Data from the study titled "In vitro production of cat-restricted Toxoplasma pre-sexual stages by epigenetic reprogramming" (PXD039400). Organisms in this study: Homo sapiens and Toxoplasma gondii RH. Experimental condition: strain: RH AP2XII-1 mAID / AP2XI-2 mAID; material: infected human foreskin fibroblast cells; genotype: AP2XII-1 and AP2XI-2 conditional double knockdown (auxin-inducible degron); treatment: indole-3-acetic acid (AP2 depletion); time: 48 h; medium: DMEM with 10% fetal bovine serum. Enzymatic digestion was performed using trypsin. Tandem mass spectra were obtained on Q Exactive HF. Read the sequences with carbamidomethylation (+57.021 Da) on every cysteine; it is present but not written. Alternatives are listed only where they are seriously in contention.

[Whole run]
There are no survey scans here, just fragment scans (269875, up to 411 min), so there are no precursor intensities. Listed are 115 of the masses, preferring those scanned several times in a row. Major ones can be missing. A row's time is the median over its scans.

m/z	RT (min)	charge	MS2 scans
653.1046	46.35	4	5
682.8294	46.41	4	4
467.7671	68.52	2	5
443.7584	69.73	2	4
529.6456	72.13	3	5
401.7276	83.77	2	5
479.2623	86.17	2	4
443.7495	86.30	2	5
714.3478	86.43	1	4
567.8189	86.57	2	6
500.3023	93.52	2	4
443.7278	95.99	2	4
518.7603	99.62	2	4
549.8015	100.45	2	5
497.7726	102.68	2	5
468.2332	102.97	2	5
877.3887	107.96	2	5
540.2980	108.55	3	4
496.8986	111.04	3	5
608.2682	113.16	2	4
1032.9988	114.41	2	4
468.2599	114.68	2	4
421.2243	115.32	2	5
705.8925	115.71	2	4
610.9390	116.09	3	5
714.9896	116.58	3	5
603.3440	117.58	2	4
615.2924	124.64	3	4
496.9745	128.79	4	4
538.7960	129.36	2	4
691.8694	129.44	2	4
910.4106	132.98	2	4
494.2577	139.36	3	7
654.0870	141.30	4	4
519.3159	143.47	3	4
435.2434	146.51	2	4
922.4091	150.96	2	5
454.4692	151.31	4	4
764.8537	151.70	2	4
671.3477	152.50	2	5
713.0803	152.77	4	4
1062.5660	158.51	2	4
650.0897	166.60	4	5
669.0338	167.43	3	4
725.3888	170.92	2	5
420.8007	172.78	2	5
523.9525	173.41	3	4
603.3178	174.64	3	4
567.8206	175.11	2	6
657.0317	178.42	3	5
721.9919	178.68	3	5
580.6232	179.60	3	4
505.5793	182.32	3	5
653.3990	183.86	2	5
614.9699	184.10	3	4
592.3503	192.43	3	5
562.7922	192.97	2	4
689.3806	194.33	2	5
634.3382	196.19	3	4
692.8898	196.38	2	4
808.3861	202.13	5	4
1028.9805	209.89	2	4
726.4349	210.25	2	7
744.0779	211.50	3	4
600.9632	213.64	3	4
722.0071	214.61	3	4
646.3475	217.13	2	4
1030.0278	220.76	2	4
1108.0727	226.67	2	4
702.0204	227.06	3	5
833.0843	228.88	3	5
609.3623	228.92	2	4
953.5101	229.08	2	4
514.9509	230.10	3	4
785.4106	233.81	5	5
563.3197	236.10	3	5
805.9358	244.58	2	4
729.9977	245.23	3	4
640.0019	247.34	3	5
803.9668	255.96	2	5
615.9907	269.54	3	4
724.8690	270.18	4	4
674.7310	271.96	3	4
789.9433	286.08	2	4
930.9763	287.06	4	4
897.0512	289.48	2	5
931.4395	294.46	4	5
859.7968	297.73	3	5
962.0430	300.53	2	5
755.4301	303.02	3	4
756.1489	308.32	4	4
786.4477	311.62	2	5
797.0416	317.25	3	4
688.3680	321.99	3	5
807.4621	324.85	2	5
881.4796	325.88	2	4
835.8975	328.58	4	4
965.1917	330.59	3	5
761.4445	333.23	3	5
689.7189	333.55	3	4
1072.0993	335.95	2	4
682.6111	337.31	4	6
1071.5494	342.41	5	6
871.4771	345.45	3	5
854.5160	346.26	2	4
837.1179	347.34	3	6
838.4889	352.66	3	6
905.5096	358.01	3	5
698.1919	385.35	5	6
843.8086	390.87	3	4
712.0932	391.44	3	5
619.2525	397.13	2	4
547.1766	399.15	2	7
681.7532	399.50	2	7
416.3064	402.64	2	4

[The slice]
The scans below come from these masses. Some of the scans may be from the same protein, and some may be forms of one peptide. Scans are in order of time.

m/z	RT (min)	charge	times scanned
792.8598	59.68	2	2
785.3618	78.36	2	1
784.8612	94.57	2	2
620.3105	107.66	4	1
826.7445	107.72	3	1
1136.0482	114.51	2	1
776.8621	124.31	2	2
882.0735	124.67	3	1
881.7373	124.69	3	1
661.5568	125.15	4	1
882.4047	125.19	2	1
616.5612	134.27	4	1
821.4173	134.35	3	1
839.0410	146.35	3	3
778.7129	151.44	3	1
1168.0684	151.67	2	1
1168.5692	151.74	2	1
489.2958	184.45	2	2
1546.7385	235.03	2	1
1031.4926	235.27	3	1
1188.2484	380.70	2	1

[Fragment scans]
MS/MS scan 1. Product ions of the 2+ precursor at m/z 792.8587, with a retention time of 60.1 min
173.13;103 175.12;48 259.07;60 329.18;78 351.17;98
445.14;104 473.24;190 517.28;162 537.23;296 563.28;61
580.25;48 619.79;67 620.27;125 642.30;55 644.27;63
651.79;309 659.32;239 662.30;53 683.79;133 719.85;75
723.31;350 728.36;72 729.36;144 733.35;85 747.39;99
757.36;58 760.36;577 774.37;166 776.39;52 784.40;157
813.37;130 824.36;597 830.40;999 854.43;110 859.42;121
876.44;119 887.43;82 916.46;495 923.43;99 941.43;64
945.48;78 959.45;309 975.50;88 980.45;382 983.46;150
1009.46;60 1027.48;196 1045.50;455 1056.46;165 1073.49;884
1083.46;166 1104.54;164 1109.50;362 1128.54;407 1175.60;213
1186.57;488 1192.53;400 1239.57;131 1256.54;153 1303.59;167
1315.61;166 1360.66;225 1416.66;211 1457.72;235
Assignments:
a2	173.13
b3	329.18
y3	351.17
y5-CH4SO	473.24
y5	537.23
b6-H2O	644.27
y6-CH4SO	659.32
y12-H2O 2+	683.79
y6	723.31
y7-CH4SO	760.36
y7	824.36
y9-CH4SO	916.46
y8	923.43
y9	980.45
y10	1109.50
y11-CH4SO	1192.53
y11	1256.54
Proposed peptides:
* SIQM(ox)EGVTWGEGM(ox)K - 0.99
Source protein: EF-1 guanine nucleotide exchange domain-containing protein (BN1205_070700, B9PQK6, Toxoplasma gondii)

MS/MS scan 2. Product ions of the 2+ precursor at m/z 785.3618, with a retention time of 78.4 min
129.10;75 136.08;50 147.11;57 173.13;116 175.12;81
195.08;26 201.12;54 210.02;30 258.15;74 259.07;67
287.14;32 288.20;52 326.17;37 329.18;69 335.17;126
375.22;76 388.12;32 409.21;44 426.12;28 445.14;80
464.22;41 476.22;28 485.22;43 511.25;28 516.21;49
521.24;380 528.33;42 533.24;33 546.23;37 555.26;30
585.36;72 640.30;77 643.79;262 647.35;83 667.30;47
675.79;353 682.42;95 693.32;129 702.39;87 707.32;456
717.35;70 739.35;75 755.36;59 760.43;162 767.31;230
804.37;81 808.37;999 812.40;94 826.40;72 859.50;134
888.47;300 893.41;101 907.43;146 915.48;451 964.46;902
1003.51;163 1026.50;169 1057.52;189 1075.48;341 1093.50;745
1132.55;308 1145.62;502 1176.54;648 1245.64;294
Assignments:
y1-H2O	129.10
y1	147.11
a2	173.13
b2	201.12
internal GVT	258.15
b3	329.18
y3	335.17
y4	464.22
b4	476.22
y5	521.24
y12-H2O 2+	675.79
y6	707.32
y7	808.37
y8	907.43
y9	964.46
y10	1093.50
y11-CH4SO	1176.54
Proposed peptides:
* SIQM(ox)EGVTWGEGMK at M+1 - 0.99
Source protein: EF-1 guanine nucleotide exchange domain-containing protein (BN1205_070700, B9PQK6, Toxoplasma gondii)

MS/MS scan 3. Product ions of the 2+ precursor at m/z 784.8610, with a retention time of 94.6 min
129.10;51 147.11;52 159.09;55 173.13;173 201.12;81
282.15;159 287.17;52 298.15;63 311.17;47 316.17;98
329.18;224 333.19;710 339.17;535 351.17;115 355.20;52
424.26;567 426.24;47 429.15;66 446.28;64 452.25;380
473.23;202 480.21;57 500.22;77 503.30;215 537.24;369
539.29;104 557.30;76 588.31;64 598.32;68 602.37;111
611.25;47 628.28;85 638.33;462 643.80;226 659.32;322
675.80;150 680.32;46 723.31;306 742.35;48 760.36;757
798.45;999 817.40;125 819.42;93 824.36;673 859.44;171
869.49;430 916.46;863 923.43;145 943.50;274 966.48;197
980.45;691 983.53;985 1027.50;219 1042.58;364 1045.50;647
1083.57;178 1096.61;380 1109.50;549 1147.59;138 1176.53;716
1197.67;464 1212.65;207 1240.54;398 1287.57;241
Relative to scan 1, this peptide measures about 16.00 Da lighter. Shared peaks include that scan's b3, y3, y5, y6, y7, y8, y9 and y10. Moved by the same mass: scan 1's y11 to 1240.54.
Assignments:
y1-H2O	129.10
y1	147.11
immonium W	159.09
a2	173.13
b2	201.12
y3-CH4SO	287.17
b3-H2O	311.17
b3	329.18
y3	351.17
y4	480.21
y5	537.24
b6-H2O	628.28
y6-CH4SO	659.32
y12-H2O 2+	675.80
y6	723.31
y7-CH4SO	760.36
y7	824.36
y8-CH4SO	859.44
y9-CH4SO	916.46
y8	923.43
y9	980.45
y10-CH4SO	1045.50
y10	1109.50
y11-CH4SO	1176.53
y11	1240.54
Proposed peptides:
* SIQMEGVTWGEGM(ox)K - 0.99
Source protein: EF-1 guanine nucleotide exchange domain-containing protein (BN1205_070700, B9PQK6, Toxoplasma gondii)
Probably mixed in: ATPTTLNAPIDLQGR (2+, m/z 784.43): y5 588.31, y7 798.45, y8 869.49, y9 983.53, y10 1096.61, y11 1197.67

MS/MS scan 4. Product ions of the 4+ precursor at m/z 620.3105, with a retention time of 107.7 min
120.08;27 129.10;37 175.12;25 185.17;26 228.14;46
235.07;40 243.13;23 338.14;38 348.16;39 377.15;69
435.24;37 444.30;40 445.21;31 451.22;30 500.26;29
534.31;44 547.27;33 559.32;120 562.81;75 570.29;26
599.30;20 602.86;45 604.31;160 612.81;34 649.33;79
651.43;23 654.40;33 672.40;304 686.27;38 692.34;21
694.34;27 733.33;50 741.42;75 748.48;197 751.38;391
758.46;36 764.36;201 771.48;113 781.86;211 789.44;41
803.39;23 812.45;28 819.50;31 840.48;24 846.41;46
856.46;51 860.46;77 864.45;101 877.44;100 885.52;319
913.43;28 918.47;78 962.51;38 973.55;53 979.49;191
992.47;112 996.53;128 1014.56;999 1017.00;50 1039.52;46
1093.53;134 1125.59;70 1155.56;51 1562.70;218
Assignments:
y1-H2O	129.10
b2	235.07
b3	348.16
y3	435.24
y4	534.31
y9 2+	547.27
prec-CH4SO 4+	604.31
y5	649.33
y13 2+	733.33
y6	764.36
y14 2+	781.86
y7	877.44
y8	992.47
b9-NH3	996.53
y9	1093.53
y14	1562.70
Proposed peptides:
* SM(ox)LVIEVKPADADTDLDDVCKK - 0.99
Source protein: EF-1 guanine nucleotide exchange domain-containing protein (BN1205_070700, B9PQK6, Toxoplasma gondii)

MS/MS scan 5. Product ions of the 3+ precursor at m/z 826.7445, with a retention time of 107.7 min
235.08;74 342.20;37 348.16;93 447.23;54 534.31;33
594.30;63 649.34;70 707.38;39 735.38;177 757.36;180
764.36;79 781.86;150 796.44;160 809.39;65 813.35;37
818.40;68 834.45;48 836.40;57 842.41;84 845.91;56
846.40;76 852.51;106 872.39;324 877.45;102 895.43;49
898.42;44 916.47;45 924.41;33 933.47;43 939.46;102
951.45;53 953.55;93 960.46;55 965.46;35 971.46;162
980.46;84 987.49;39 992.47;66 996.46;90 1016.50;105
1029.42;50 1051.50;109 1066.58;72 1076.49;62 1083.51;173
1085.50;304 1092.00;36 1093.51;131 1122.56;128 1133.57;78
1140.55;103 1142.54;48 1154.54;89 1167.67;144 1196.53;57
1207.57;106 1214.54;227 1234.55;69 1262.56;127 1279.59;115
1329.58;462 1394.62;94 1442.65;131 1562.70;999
The same neutral mass as scan 4, at another charge and at about the same time. The peaks in common include scan 4's y4, y5, y6, y7, y8, y9, y14 and y14 2+.
Assignments:
b2	235.08
internal VIE	342.20
b3	348.16
b4	447.23
y4	534.31
y5	649.34
y6	764.36
y14 2+	781.86
y15 2+	845.91
y7	877.45
y16 2+	895.43
y17-NH3 2+	951.45
y8	992.47
y18 2+	1016.50
y9-NH3	1076.49
y9	1093.51
y20 2+	1122.56
y11-NH3	1262.56
y11	1279.59
y12	1394.62
y14	1562.70
Proposed peptides:
* SM(ox)LVIEVKPADADTDLDDVCKK - 0.99
Source protein: EF-1 guanine nucleotide exchange domain-containing protein (BN1205_070700, B9PQK6, Toxoplasma gondii)

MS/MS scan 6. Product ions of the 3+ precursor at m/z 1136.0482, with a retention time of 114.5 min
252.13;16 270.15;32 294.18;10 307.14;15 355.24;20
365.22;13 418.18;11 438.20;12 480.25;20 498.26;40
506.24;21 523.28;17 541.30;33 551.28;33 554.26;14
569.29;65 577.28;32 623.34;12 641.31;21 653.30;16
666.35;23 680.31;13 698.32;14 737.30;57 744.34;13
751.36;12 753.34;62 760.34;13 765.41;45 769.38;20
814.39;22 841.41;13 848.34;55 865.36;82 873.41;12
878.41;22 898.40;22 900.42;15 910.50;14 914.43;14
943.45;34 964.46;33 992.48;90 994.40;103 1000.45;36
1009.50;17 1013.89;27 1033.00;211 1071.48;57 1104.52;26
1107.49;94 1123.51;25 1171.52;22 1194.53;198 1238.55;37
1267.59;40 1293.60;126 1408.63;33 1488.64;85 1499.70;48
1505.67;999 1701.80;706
Assignments: none made
Proposed peptides: unknown

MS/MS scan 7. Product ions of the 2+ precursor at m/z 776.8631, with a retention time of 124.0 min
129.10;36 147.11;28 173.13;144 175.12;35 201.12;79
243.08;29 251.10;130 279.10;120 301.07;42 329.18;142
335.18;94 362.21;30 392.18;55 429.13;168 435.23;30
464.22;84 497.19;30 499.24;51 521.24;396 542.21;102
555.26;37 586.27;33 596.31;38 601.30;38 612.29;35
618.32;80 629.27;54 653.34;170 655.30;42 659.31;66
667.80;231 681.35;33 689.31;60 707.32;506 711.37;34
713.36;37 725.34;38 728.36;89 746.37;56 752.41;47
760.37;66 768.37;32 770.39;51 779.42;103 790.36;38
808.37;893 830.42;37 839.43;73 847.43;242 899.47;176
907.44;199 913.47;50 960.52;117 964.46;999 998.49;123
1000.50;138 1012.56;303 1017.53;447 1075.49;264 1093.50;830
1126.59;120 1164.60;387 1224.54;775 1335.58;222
Relative to scan 3, the neutral mass is about 16.00 Da lighter. Recurring here: scan 3's b2, b3 and y1. Moved by the same mass: that scan's y3 to 335.18, y4 to 464.22, y5 to 521.24, y6 to 707.32, y7 to 808.37.
Assignments:
y1-H2O	129.10
y1	147.11
a2	173.13
b2	201.12
b3	329.18
y3	335.18
y4	464.22
y5	521.24
y12-H2O 2+	667.80
y6-H2O	689.31
y6	707.32
y7-H2O	790.36
y7	808.37
y8	907.44
y9	964.46
y10-H2O	1075.49
y10	1093.50
y11	1224.54
y12-NH3	1335.58
Proposed peptides:
* SIQMEGVTWGEGMK - 0.99
Source protein: EF-1 guanine nucleotide exchange domain-containing protein (BN1205_070700, B9PQK6, Toxoplasma gondii)

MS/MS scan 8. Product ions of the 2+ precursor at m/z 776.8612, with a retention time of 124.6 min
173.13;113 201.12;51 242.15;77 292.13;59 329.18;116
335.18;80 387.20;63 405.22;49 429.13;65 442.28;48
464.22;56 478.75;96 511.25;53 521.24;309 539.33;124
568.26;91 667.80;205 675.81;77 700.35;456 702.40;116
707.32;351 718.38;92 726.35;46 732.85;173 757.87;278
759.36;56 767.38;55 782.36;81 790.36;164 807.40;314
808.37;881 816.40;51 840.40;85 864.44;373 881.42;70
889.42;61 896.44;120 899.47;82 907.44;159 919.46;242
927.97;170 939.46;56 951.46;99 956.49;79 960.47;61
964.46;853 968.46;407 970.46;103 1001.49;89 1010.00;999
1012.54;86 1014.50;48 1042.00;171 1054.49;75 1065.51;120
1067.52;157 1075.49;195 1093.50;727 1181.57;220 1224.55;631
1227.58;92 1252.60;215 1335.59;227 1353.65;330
The same precursor as scan 7. Recurring here: scan 7's y4, y5, y6, y7, y8, y9, y10 and y11.
Assignments:
a2	173.13
b2	201.12
internal IQ	242.15
b3	329.18
y3	335.18
y4	464.22
y5	521.24
y12-H2O 2+	667.80
y6	707.32
y7-H2O	790.36
y7	808.37
y8-H2O	889.42
y8	907.44
y9	964.46
y10-H2O	1075.49
y10	1093.50
y11	1224.55
Proposed peptides:
* SIQMEGVTWGEGMK - 0.99
Source protein: EF-1 guanine nucleotide exchange domain-containing protein (BN1205_070700, B9PQK6, Toxoplasma gondii)

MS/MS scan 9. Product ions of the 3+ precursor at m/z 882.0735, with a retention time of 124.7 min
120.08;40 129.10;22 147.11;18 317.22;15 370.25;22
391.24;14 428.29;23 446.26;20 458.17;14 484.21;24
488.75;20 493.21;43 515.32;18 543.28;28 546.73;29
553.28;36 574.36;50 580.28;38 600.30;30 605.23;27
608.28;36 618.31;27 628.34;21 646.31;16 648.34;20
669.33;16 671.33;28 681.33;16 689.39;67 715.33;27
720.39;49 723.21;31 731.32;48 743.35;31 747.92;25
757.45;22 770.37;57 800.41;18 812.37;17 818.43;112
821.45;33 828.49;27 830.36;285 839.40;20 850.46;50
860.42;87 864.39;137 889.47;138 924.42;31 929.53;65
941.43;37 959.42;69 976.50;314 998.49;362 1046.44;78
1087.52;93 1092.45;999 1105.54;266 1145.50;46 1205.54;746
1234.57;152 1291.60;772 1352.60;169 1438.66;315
Assignments:
immonium F	120.08
y1-H2O	129.10
y1	147.11
y3	317.22
b4	370.25
y4	446.26
y9 2+	488.75
b10 2+	546.73
y10 2+	553.28
y5	574.36
b6	600.30
y12 2+	646.31
y6	689.39
b7	715.33
y7-H2O	800.41
y7	818.43
b8	830.36
y8	889.47
b9-H2O	959.42
y9	976.50
y10-H2O	1087.52
b10	1092.45
y10	1105.54
b11	1205.54
y11	1234.57
y12	1291.60
b12	1352.60
y13	1438.66
Proposed peptides:
* KAAVDDDDFDLFGEESAEDKEAVK at M+1 - 0.99
Source protein: EF-1 guanine nucleotide exchange domain-containing protein (BN1205_070700, B9PQK6, Toxoplasma gondii)

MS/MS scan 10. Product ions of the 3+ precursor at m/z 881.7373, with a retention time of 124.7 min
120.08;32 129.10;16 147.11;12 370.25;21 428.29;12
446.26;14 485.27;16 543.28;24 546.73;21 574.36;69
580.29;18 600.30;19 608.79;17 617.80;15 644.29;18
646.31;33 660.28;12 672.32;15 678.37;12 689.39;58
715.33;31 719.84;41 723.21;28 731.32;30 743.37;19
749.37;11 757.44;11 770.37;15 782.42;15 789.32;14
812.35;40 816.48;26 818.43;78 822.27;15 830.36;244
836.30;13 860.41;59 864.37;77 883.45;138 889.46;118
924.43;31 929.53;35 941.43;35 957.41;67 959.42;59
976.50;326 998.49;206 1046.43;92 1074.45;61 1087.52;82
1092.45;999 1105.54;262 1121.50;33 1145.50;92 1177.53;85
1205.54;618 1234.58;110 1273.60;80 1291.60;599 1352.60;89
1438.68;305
Assignments:
immonium F	120.08
y1-H2O	129.10
y1	147.11
b4	370.25
y4	446.26
b5	485.27
b10 2+	546.73
y5	574.36
b6	600.30
y11-H2O 2+	608.79
y11 2+	617.80
y12 2+	646.31
y6	689.39
b7	715.33
y13 2+	719.84
b8-H2O	812.35
y7	818.43
b8	830.36
y8	889.46
y9	976.50
b10-H2O	1074.45
b10	1092.45
y10	1105.54
a11	1177.53
b11	1205.54
y11	1234.58
y12-H2O	1273.60
y12	1291.60
b12	1352.60
y13	1438.68
Proposed peptides:
* KAAVDDDDFDLFGEESAEDKEAVK - 0.99
Source protein: EF-1 guanine nucleotide exchange domain-containing protein (BN1205_070700, B9PQK6, Toxoplasma gondii)

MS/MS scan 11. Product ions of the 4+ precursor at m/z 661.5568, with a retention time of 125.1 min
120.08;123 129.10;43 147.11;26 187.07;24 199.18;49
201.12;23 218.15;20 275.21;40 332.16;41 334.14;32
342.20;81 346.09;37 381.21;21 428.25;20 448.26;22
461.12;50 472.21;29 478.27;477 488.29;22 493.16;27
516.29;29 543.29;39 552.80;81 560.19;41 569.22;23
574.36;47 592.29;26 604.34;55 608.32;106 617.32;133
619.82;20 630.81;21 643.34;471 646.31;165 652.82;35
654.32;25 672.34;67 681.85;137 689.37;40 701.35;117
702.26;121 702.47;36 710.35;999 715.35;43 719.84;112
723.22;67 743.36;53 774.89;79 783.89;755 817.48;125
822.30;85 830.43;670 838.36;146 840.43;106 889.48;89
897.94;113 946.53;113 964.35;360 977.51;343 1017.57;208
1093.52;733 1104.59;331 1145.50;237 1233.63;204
Assignments:
immonium F	120.08
y1-H2O	129.10
y1	147.11
internal GE	187.07
y2	275.21
internal FGE	334.14
internal DDD	346.09
internal KEAV	428.25
internal DDDD	461.12
b5	472.21
internal DDDF	493.16
y10 2+	552.80
b6-H2O	569.22
y5	574.36
y11-H2O 2+	608.32
y11 2+	617.32
y12 2+	681.85
y13-H2O 2+	701.35
b7	702.26
y13 2+	710.35
y14-H2O 2+	774.89
y14 2+	783.89
y7	817.48
y15 2+	840.43
y16 2+	897.94
y8	946.53
b9	964.35
y9	1017.57
y10	1104.59
y11	1233.63
Proposed peptides:
* AAVDDDDFDLFGEESAEDKEAVKK - 0.99
Source protein: EF-1 guanine nucleotide exchange domain-containing protein (BN1205_070700, B9PQK6, Toxoplasma gondii)

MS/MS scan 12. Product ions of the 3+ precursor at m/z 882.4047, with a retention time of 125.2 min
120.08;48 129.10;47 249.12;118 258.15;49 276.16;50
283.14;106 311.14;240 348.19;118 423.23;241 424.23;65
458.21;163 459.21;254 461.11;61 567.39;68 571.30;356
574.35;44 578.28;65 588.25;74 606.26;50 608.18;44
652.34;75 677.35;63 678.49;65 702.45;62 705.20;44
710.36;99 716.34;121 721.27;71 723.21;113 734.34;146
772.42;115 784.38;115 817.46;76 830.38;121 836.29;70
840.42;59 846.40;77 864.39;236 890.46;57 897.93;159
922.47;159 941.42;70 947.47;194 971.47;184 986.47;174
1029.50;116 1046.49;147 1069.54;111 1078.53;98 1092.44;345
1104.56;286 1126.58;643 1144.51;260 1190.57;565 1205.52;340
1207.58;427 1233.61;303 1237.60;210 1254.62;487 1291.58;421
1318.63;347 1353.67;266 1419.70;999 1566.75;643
Assignments:
immonium F	120.08
y1-H2O	129.10
internal DDDD	461.11
y5	574.35
y6	702.45
y13 2+	710.36
y7	817.46
y15 2+	840.42
y16 2+	897.93
y17 2+	971.47
y10	1104.56
y11	1233.61
y13	1419.70
y14	1566.75
Proposed peptides:
* AAVDDDDFDLFGEESAEDKEAVKK at M+2 - 0.90
Source protein: EF-1 guanine nucleotide exchange domain-containing protein (BN1205_070700, B9PQK6, Toxoplasma gondii)

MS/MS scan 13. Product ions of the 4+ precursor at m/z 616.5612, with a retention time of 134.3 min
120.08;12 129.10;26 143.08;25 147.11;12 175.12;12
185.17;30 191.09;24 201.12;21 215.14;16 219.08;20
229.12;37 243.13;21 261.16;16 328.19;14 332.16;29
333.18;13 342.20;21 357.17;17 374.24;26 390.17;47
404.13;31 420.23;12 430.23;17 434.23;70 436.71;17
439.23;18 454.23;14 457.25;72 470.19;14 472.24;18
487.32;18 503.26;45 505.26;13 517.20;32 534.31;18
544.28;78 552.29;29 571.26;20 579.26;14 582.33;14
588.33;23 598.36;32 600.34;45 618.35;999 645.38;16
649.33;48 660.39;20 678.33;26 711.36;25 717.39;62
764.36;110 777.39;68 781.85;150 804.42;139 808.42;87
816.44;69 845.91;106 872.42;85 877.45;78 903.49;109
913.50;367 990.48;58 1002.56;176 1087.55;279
Assignments:
y1-H2O	129.10
y1	147.11
a2	191.09
b2	219.08
b3	332.16
y7 2+	439.23
y4	534.31
y5	649.33
y6	764.36
y14 2+	781.85
y15 2+	845.91
y7	877.45
Proposed peptides:
* SMLVIEVKPADADTDLDDVCKK at M+1 - 0.90
Source protein: EF-1 guanine nucleotide exchange domain-containing protein (BN1205_070700, B9PQK6, Toxoplasma gondii)

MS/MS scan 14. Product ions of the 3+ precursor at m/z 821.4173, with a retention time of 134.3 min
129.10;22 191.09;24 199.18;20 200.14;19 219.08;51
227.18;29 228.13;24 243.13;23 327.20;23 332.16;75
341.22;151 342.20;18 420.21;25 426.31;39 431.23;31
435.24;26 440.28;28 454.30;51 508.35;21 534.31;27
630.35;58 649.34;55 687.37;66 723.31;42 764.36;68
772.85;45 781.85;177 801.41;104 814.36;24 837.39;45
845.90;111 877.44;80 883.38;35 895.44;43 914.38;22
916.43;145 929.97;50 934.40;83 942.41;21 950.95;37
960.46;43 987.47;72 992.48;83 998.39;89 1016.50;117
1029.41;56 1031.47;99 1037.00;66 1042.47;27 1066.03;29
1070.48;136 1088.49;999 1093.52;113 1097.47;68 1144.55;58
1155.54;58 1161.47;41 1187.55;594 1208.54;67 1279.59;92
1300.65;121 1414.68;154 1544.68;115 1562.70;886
Relative to scan 5, the neutral mass is about 15.98 Da lighter. The peaks in common include scan 5's y8, y9, y11, y14, y14 2+, y15 2+, y16 2+ and y18 2+.
Assignments:
y1-H2O	129.10
a2	191.09
b2	219.08
b3	332.16
internal VIE	342.20
b4	431.23
y3	435.24
y4	534.31
y5	649.34
y6	764.36
y14-H2O 2+	772.85
y14 2+	781.85
y15-NH3 2+	837.39
y15 2+	845.90
y7	877.44
y16 2+	895.44
y17-H2O 2+	950.95
y8	992.48
y18 2+	1016.50
y19 2+	1066.03
y9	1093.52
y10	1208.54
y11	1279.59
y14-H2O	1544.68
y14	1562.70
Proposed peptides:
* SMLVIEVKPADADTDLDDVCKK - 0.90
Source protein: EF-1 guanine nucleotide exchange domain-containing protein (BN1205_070700, B9PQK6, Toxoplasma gondii)

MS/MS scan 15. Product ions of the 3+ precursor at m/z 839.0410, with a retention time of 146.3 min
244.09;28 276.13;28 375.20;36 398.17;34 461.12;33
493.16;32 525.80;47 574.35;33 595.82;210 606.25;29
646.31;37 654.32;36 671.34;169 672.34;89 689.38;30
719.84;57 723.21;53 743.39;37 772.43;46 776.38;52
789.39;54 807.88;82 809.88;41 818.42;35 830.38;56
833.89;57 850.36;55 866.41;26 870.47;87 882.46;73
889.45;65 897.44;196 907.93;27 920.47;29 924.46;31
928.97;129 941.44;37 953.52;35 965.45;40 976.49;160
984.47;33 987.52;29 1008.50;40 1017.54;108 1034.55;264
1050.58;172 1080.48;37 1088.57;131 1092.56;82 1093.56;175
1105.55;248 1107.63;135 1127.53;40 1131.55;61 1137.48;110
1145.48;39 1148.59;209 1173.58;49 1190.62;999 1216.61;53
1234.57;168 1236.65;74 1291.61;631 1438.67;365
Compared with scan 10, this peptide measures about 128.09 Da lighter. Recurring here: scan 10's y8, y9, y10, y11, y12, y12 2+, y13 and y13 2+.
Assignments:
internal DDDD	461.12
internal DDDF	493.16
y5	574.35
y12 2+	646.31
y6	689.38
y13 2+	719.84
y14 2+	776.38
y7	818.42
y15 2+	833.89
y8	889.45
y9	976.49
y10	1105.55
y20 2+	1137.48
y11	1234.57
y12	1291.61
y13	1438.67
Proposed peptides:
* AAVDDDDFDLFGEESAEDKEAVK - 0.99
Source protein: EF-1 guanine nucleotide exchange domain-containing protein (BN1205_070700, B9PQK6, Toxoplasma gondii)

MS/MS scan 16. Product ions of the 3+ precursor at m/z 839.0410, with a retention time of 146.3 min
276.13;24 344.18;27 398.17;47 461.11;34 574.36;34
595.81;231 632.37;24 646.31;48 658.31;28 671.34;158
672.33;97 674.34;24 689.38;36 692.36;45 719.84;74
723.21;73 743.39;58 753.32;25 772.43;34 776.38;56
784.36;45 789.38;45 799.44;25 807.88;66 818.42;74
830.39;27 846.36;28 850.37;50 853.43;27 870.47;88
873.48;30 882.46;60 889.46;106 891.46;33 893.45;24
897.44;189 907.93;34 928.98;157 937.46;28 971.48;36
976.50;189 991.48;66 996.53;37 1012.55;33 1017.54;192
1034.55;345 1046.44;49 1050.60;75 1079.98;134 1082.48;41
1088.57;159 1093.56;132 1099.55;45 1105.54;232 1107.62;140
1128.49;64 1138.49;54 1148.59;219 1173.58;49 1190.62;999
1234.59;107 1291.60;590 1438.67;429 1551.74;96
The same precursor as scan 15 and at about the same time. Shared peaks include scan 15's y9, y10, y11, y12, y12 2+, y13, y13 2+ and y14 2+.
Assignments:
internal DDDD	461.11
y5	574.36
y12 2+	646.31
y6	689.38
y13 2+	719.84
y14 2+	776.38
y7	818.42
y8	889.46
y9	976.50
y19 2+	1079.98
y10	1105.54
y20-H2O 2+	1128.49
y11	1234.59
y12	1291.60
y13	1438.67
y14	1551.74
Proposed peptides:
* AAVDDDDFDLFGEESAEDKEAVK - 0.99
Source protein: EF-1 guanine nucleotide exchange domain-containing protein (BN1205_070700, B9PQK6, Toxoplasma gondii)

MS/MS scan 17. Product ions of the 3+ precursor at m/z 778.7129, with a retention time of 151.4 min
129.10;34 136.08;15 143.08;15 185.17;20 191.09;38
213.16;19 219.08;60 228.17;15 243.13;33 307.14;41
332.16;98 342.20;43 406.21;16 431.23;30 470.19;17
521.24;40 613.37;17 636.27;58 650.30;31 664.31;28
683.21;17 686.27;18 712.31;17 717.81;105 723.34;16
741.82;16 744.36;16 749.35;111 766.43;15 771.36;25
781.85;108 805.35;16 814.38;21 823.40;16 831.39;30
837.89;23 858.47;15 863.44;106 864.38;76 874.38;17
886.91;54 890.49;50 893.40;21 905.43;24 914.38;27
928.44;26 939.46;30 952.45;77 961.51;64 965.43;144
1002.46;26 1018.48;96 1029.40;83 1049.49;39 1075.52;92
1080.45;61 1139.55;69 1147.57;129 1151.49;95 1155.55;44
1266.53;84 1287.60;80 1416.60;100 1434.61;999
Against scan 14, this peptide measures about 128.11 Da lighter. Shared peaks include that scan's b2, b3 and b4. Moved by the same mass: that scan's y8 to 864.38 (y7 here), y9 to 965.43 (y8 here), y10 to 1080.45 (y9 here), y11 to 1151.49 (y10 here), y14 to 1434.61 (y13 here).
Assignments:
y1-H2O	129.10
internal LV-CO	185.17
a2	191.09
internal LV	213.16
b2	219.08
internal VK	228.17
internal IE	243.13
y2	307.14
b3	332.16
internal VIE	342.20
y3	406.21
b4	431.23
internal PADAD	470.19
y4	521.24
y5	636.27
y13 2+	717.81
y6	749.35
y14 2+	781.85
y15 2+	831.39
y7	864.38
y16-H2O 2+	886.91
y17 2+	952.45
y8	965.43
y9	1080.45
y10	1151.49
y11	1266.53
y13-H2O	1416.60
y13	1434.61
Proposed peptides:
* SMLVIEVKPADADTDLDDVCK - 0.99
Source protein: EF-1 guanine nucleotide exchange domain-containing protein (BN1205_070700, B9PQK6, Toxoplasma gondii)

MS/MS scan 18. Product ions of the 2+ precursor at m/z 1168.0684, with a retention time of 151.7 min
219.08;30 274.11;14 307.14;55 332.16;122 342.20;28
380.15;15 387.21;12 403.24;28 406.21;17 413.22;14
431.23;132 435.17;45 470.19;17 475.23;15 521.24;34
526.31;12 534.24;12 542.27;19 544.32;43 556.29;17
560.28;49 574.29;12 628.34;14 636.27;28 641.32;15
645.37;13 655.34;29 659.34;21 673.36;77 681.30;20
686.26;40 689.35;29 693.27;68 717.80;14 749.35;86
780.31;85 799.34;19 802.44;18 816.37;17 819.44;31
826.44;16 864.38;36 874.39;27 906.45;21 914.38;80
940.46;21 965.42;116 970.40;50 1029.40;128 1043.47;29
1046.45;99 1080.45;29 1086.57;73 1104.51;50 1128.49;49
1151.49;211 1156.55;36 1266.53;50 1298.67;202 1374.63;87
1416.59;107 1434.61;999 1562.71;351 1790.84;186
Assignments:
b2	219.08
y2	307.14
b3	332.16
internal VIE	342.20
a4	403.24
y3	406.21
b4-H2O	413.22
b4	431.23
internal PADAD	470.19
y4	521.24
b5-H2O	526.31
b5	544.32
y5	636.27
a6	645.37
b6-H2O	655.34
b6	673.36
y13 2+	717.80
y6	749.35
y7	864.38
y8	965.42
y9	1080.45
y10	1151.49
y11	1266.53
y13-H2O	1416.59
y13	1434.61
y14	1562.71
y16	1790.84
Proposed peptides:
* SMLVIEVKPADADTDLDDVCK at M+1 - 0.99
Source protein: EF-1 guanine nucleotide exchange domain-containing protein (BN1205_070700, B9PQK6, Toxoplasma gondii)

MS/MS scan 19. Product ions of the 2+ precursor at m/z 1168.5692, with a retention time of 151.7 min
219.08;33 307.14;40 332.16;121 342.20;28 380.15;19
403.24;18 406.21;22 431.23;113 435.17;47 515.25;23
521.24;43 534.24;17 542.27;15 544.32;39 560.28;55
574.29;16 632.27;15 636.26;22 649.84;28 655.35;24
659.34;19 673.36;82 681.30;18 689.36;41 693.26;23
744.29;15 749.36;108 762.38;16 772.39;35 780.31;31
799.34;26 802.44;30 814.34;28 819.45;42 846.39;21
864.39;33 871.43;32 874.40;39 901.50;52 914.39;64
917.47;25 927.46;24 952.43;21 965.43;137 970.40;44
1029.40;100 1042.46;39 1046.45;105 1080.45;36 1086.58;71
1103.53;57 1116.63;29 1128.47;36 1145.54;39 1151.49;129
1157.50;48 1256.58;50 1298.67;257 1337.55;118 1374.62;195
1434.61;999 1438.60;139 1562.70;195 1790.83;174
Assignments:
b2	219.08
y2	307.14
b3	332.16
internal VIE	342.20
a4	403.24
y3	406.21
b4	431.23
y4	521.24
b5	544.32
y5	636.26
b6-H2O	655.35
b6	673.36
y6	749.36
y7	864.39
y8	965.43
y9	1080.45
y10	1151.49
y12	1337.55
y13	1434.61
y14	1562.70
y16	1790.83
Proposed peptides:
* SMLVIEVKPADADTDLDDVCK at M+2 - 0.99
Source protein: EF-1 guanine nucleotide exchange domain-containing protein (BN1205_070700, B9PQK6, Toxoplasma gondii)

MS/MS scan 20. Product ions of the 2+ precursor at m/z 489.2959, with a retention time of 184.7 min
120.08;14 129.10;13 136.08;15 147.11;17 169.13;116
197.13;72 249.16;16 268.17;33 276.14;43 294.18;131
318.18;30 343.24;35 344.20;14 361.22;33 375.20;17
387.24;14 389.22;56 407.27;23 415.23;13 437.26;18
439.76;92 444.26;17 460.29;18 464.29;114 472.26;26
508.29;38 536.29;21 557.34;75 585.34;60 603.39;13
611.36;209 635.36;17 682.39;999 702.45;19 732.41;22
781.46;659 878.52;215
Assignments:
immonium F	120.08
y1-H2O	129.10
y1	147.11
a2	169.13
b2	197.13
internal PVA	268.17
internal AFG	276.14
y2	294.18
internal VAF	318.18
internal VAFG	375.20
internal AFGL	389.22
y3	407.27
internal PVAF	415.23
y8 2+	439.76
y4	464.29
internal PVAFG	472.26
internal PVAFGL	585.34
y5	611.36
y6	682.39
y7	781.46
y8	878.52
Proposed peptides:
* VPVAFGLFK - 0.99
Source protein: EF-1 guanine nucleotide exchange domain-containing protein (BN1205_070700, B9PQK6, Toxoplasma gondii)

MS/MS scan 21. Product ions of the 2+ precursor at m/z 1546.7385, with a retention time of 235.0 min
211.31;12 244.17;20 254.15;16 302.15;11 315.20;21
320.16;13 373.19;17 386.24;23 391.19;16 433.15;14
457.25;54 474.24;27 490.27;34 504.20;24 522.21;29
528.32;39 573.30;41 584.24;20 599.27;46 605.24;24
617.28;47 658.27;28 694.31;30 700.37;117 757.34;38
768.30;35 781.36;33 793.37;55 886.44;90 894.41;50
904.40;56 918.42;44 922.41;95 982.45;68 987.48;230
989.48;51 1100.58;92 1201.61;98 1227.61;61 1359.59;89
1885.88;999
Assignments:
y2	244.17
b3-H2O	254.15
y3	315.20
internal TAF	320.16
y4	386.24
b5	490.27
y6	528.32
b6-H2O	573.30
y8	700.37
b8	793.37
y9	886.44
b9-H2O	904.40
b9	922.41
y10	987.48
y11	1100.58
y12	1201.61
y17	1885.88
Proposed peptides:
* VTAFATSDELATPCTYYTLTWGDAAAAPK - 0.90
Source protein: EF-1 guanine nucleotide exchange domain-containing protein (BN1205_070700, B9PQK6, Toxoplasma gondii)

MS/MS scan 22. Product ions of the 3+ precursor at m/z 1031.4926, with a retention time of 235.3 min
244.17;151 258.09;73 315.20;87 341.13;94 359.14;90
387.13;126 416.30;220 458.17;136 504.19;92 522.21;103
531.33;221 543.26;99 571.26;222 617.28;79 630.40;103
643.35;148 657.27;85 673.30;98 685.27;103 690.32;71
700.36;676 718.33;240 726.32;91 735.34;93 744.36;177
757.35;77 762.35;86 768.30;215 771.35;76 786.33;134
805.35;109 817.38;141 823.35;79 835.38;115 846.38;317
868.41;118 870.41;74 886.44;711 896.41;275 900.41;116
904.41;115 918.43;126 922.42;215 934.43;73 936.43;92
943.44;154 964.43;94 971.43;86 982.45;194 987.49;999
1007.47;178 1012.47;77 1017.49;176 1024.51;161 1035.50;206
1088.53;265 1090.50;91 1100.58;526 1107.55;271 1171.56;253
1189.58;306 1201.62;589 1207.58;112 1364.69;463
The same neutral mass as scan 21, at another charge and at about the same time. Recurring here: scan 21's b9, y2, y3, y8, y9, y10, y11 and y12.
Assignments:
y2	244.17
internal PC	258.09
y3	315.20
internal TPC-H2O	341.13
internal TPC	359.14
internal PCTY	522.21
y7	643.35
internal PCTYY	685.27
y8	700.36
y9	886.44
b9-H2O	904.41
b9	922.42
y17 2+	943.44
y10	987.49
b10-H2O	1017.49
b10	1035.50
b11-H2O	1088.53
y11	1100.58
b12-H2O	1189.58
y12	1201.62
b12	1207.58
y13	1364.69
Proposed peptides:
* VTAFATSDELATPCTYYTLTWGDAAAAPK - 0.90
Source protein: EF-1 guanine nucleotide exchange domain-containing protein (BN1205_070700, B9PQK6, Toxoplasma gondii)

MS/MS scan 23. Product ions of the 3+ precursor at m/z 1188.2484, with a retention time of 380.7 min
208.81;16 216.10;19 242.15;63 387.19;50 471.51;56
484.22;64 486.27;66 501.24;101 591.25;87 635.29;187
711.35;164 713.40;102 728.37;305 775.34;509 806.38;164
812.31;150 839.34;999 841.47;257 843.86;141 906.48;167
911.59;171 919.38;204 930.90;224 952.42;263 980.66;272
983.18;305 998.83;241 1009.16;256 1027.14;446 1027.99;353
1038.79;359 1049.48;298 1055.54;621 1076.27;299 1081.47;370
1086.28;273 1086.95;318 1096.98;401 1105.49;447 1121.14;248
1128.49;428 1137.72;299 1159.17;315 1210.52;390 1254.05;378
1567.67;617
Assignments:
b2	242.15
y3-H2O	387.19
internal CVIL	486.27
y5	635.29
b6-NH3	711.35
b6	728.37
y13-H2O 2+	775.34
y7	839.34
b7	841.47
y8	952.42
y9	1081.47
y10	1210.52
y13	1567.67
Proposed peptides:
* LQVQCVILDDVVNTNALVDEIEEIGM(ox)TEEEK at M+1 - 0.80
* LQVQCVILDDVVNTN(deam)ALVDEIEEIGM(ox)TEEEK - 0.05
Deamidation and a 13C precursor both add about 1 Da.
Source protein: EF-1 guanine nucleotide exchange domain-containing protein (BN1205_070700, B9PQK6, Toxoplasma gondii)

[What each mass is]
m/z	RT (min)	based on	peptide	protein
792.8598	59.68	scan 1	SIQM(ox)EGVTWGEGM(ox)K	EF-1 guanine nucleotide exchange domain-containing protein (B9PQK6)
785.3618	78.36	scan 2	SIQM(ox)EGVTWGEGMK at M+1	EF-1 guanine nucleotide exchange domain-containing protein (B9PQK6)
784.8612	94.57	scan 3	SIQMEGVTWGEGM(ox)K	EF-1 guanine nucleotide exchange domain-containing protein (B9PQK6)
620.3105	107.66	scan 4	SM(ox)LVIEVKPADADTDLDDVCKK	EF-1 guanine nucleotide exchange domain-containing protein (B9PQK6)
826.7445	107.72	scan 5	SM(ox)LVIEVKPADADTDLDDVCKK	EF-1 guanine nucleotide exchange domain-containing protein (B9PQK6)
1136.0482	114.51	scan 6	not assigned	-
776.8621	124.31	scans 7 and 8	SIQMEGVTWGEGMK	EF-1 guanine nucleotide exchange domain-containing protein (B9PQK6)
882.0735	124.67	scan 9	KAAVDDDDFDLFGEESAEDKEAVK at M+1	EF-1 guanine nucleotide exchange domain-containing protein (B9PQK6)
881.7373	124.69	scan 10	KAAVDDDDFDLFGEESAEDKEAVK	EF-1 guanine nucleotide exchange domain-containing protein (B9PQK6)
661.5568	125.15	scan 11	AAVDDDDFDLFGEESAEDKEAVKK	EF-1 guanine nucleotide exchange domain-containing protein (B9PQK6)
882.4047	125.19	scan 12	AAVDDDDFDLFGEESAEDKEAVKK at M+2	EF-1 guanine nucleotide exchange domain-containing protein (B9PQK6)
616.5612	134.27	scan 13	SMLVIEVKPADADTDLDDVCKK at M+1	EF-1 guanine nucleotide exchange domain-containing protein (B9PQK6)
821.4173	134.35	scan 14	SMLVIEVKPADADTDLDDVCKK	EF-1 guanine nucleotide exchange domain-containing protein (B9PQK6)
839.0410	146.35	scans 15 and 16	AAVDDDDFDLFGEESAEDKEAVK	EF-1 guanine nucleotide exchange domain-containing protein (B9PQK6)
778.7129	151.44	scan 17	SMLVIEVKPADADTDLDDVCK	EF-1 guanine nucleotide exchange domain-containing protein (B9PQK6)
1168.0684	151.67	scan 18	SMLVIEVKPADADTDLDDVCK at M+1	EF-1 guanine nucleotide exchange domain-containing protein (B9PQK6)
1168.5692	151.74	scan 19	SMLVIEVKPADADTDLDDVCK at M+2	EF-1 guanine nucleotide exchange domain-containing protein (B9PQK6)
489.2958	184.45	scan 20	VPVAFGLFK	EF-1 guanine nucleotide exchange domain-containing protein (B9PQK6)
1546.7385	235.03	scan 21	VTAFATSDELATPCTYYTLTWGDAAAAPK	EF-1 guanine nucleotide exchange domain-containing protein (B9PQK6)
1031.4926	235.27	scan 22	VTAFATSDELATPCTYYTLTWGDAAAAPK	EF-1 guanine nucleotide exchange domain-containing protein (B9PQK6)
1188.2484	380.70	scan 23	LQVQCVILDDVVNTNALVDEIEEIGM(ox)TEEEK at M+1 (uncertain)	EF-1 guanine nucleotide exchange domain-containing protein (B9PQK6)

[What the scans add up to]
- Scans 1, 2, 3, 4, 5, 7, 8, 9, 10, 11, 12, 13, 14, 15, 16, 17, 18, 19, 20, 21, 22 and 23: 9 peptides of EF-1 guanine nucleotide exchange domain-containing protein (BN1205_070700, B9PQK6, Toxoplasma gondii). These scans cover residues 2-55, 75-96, 99-112 and 114-153 of its 187 residues.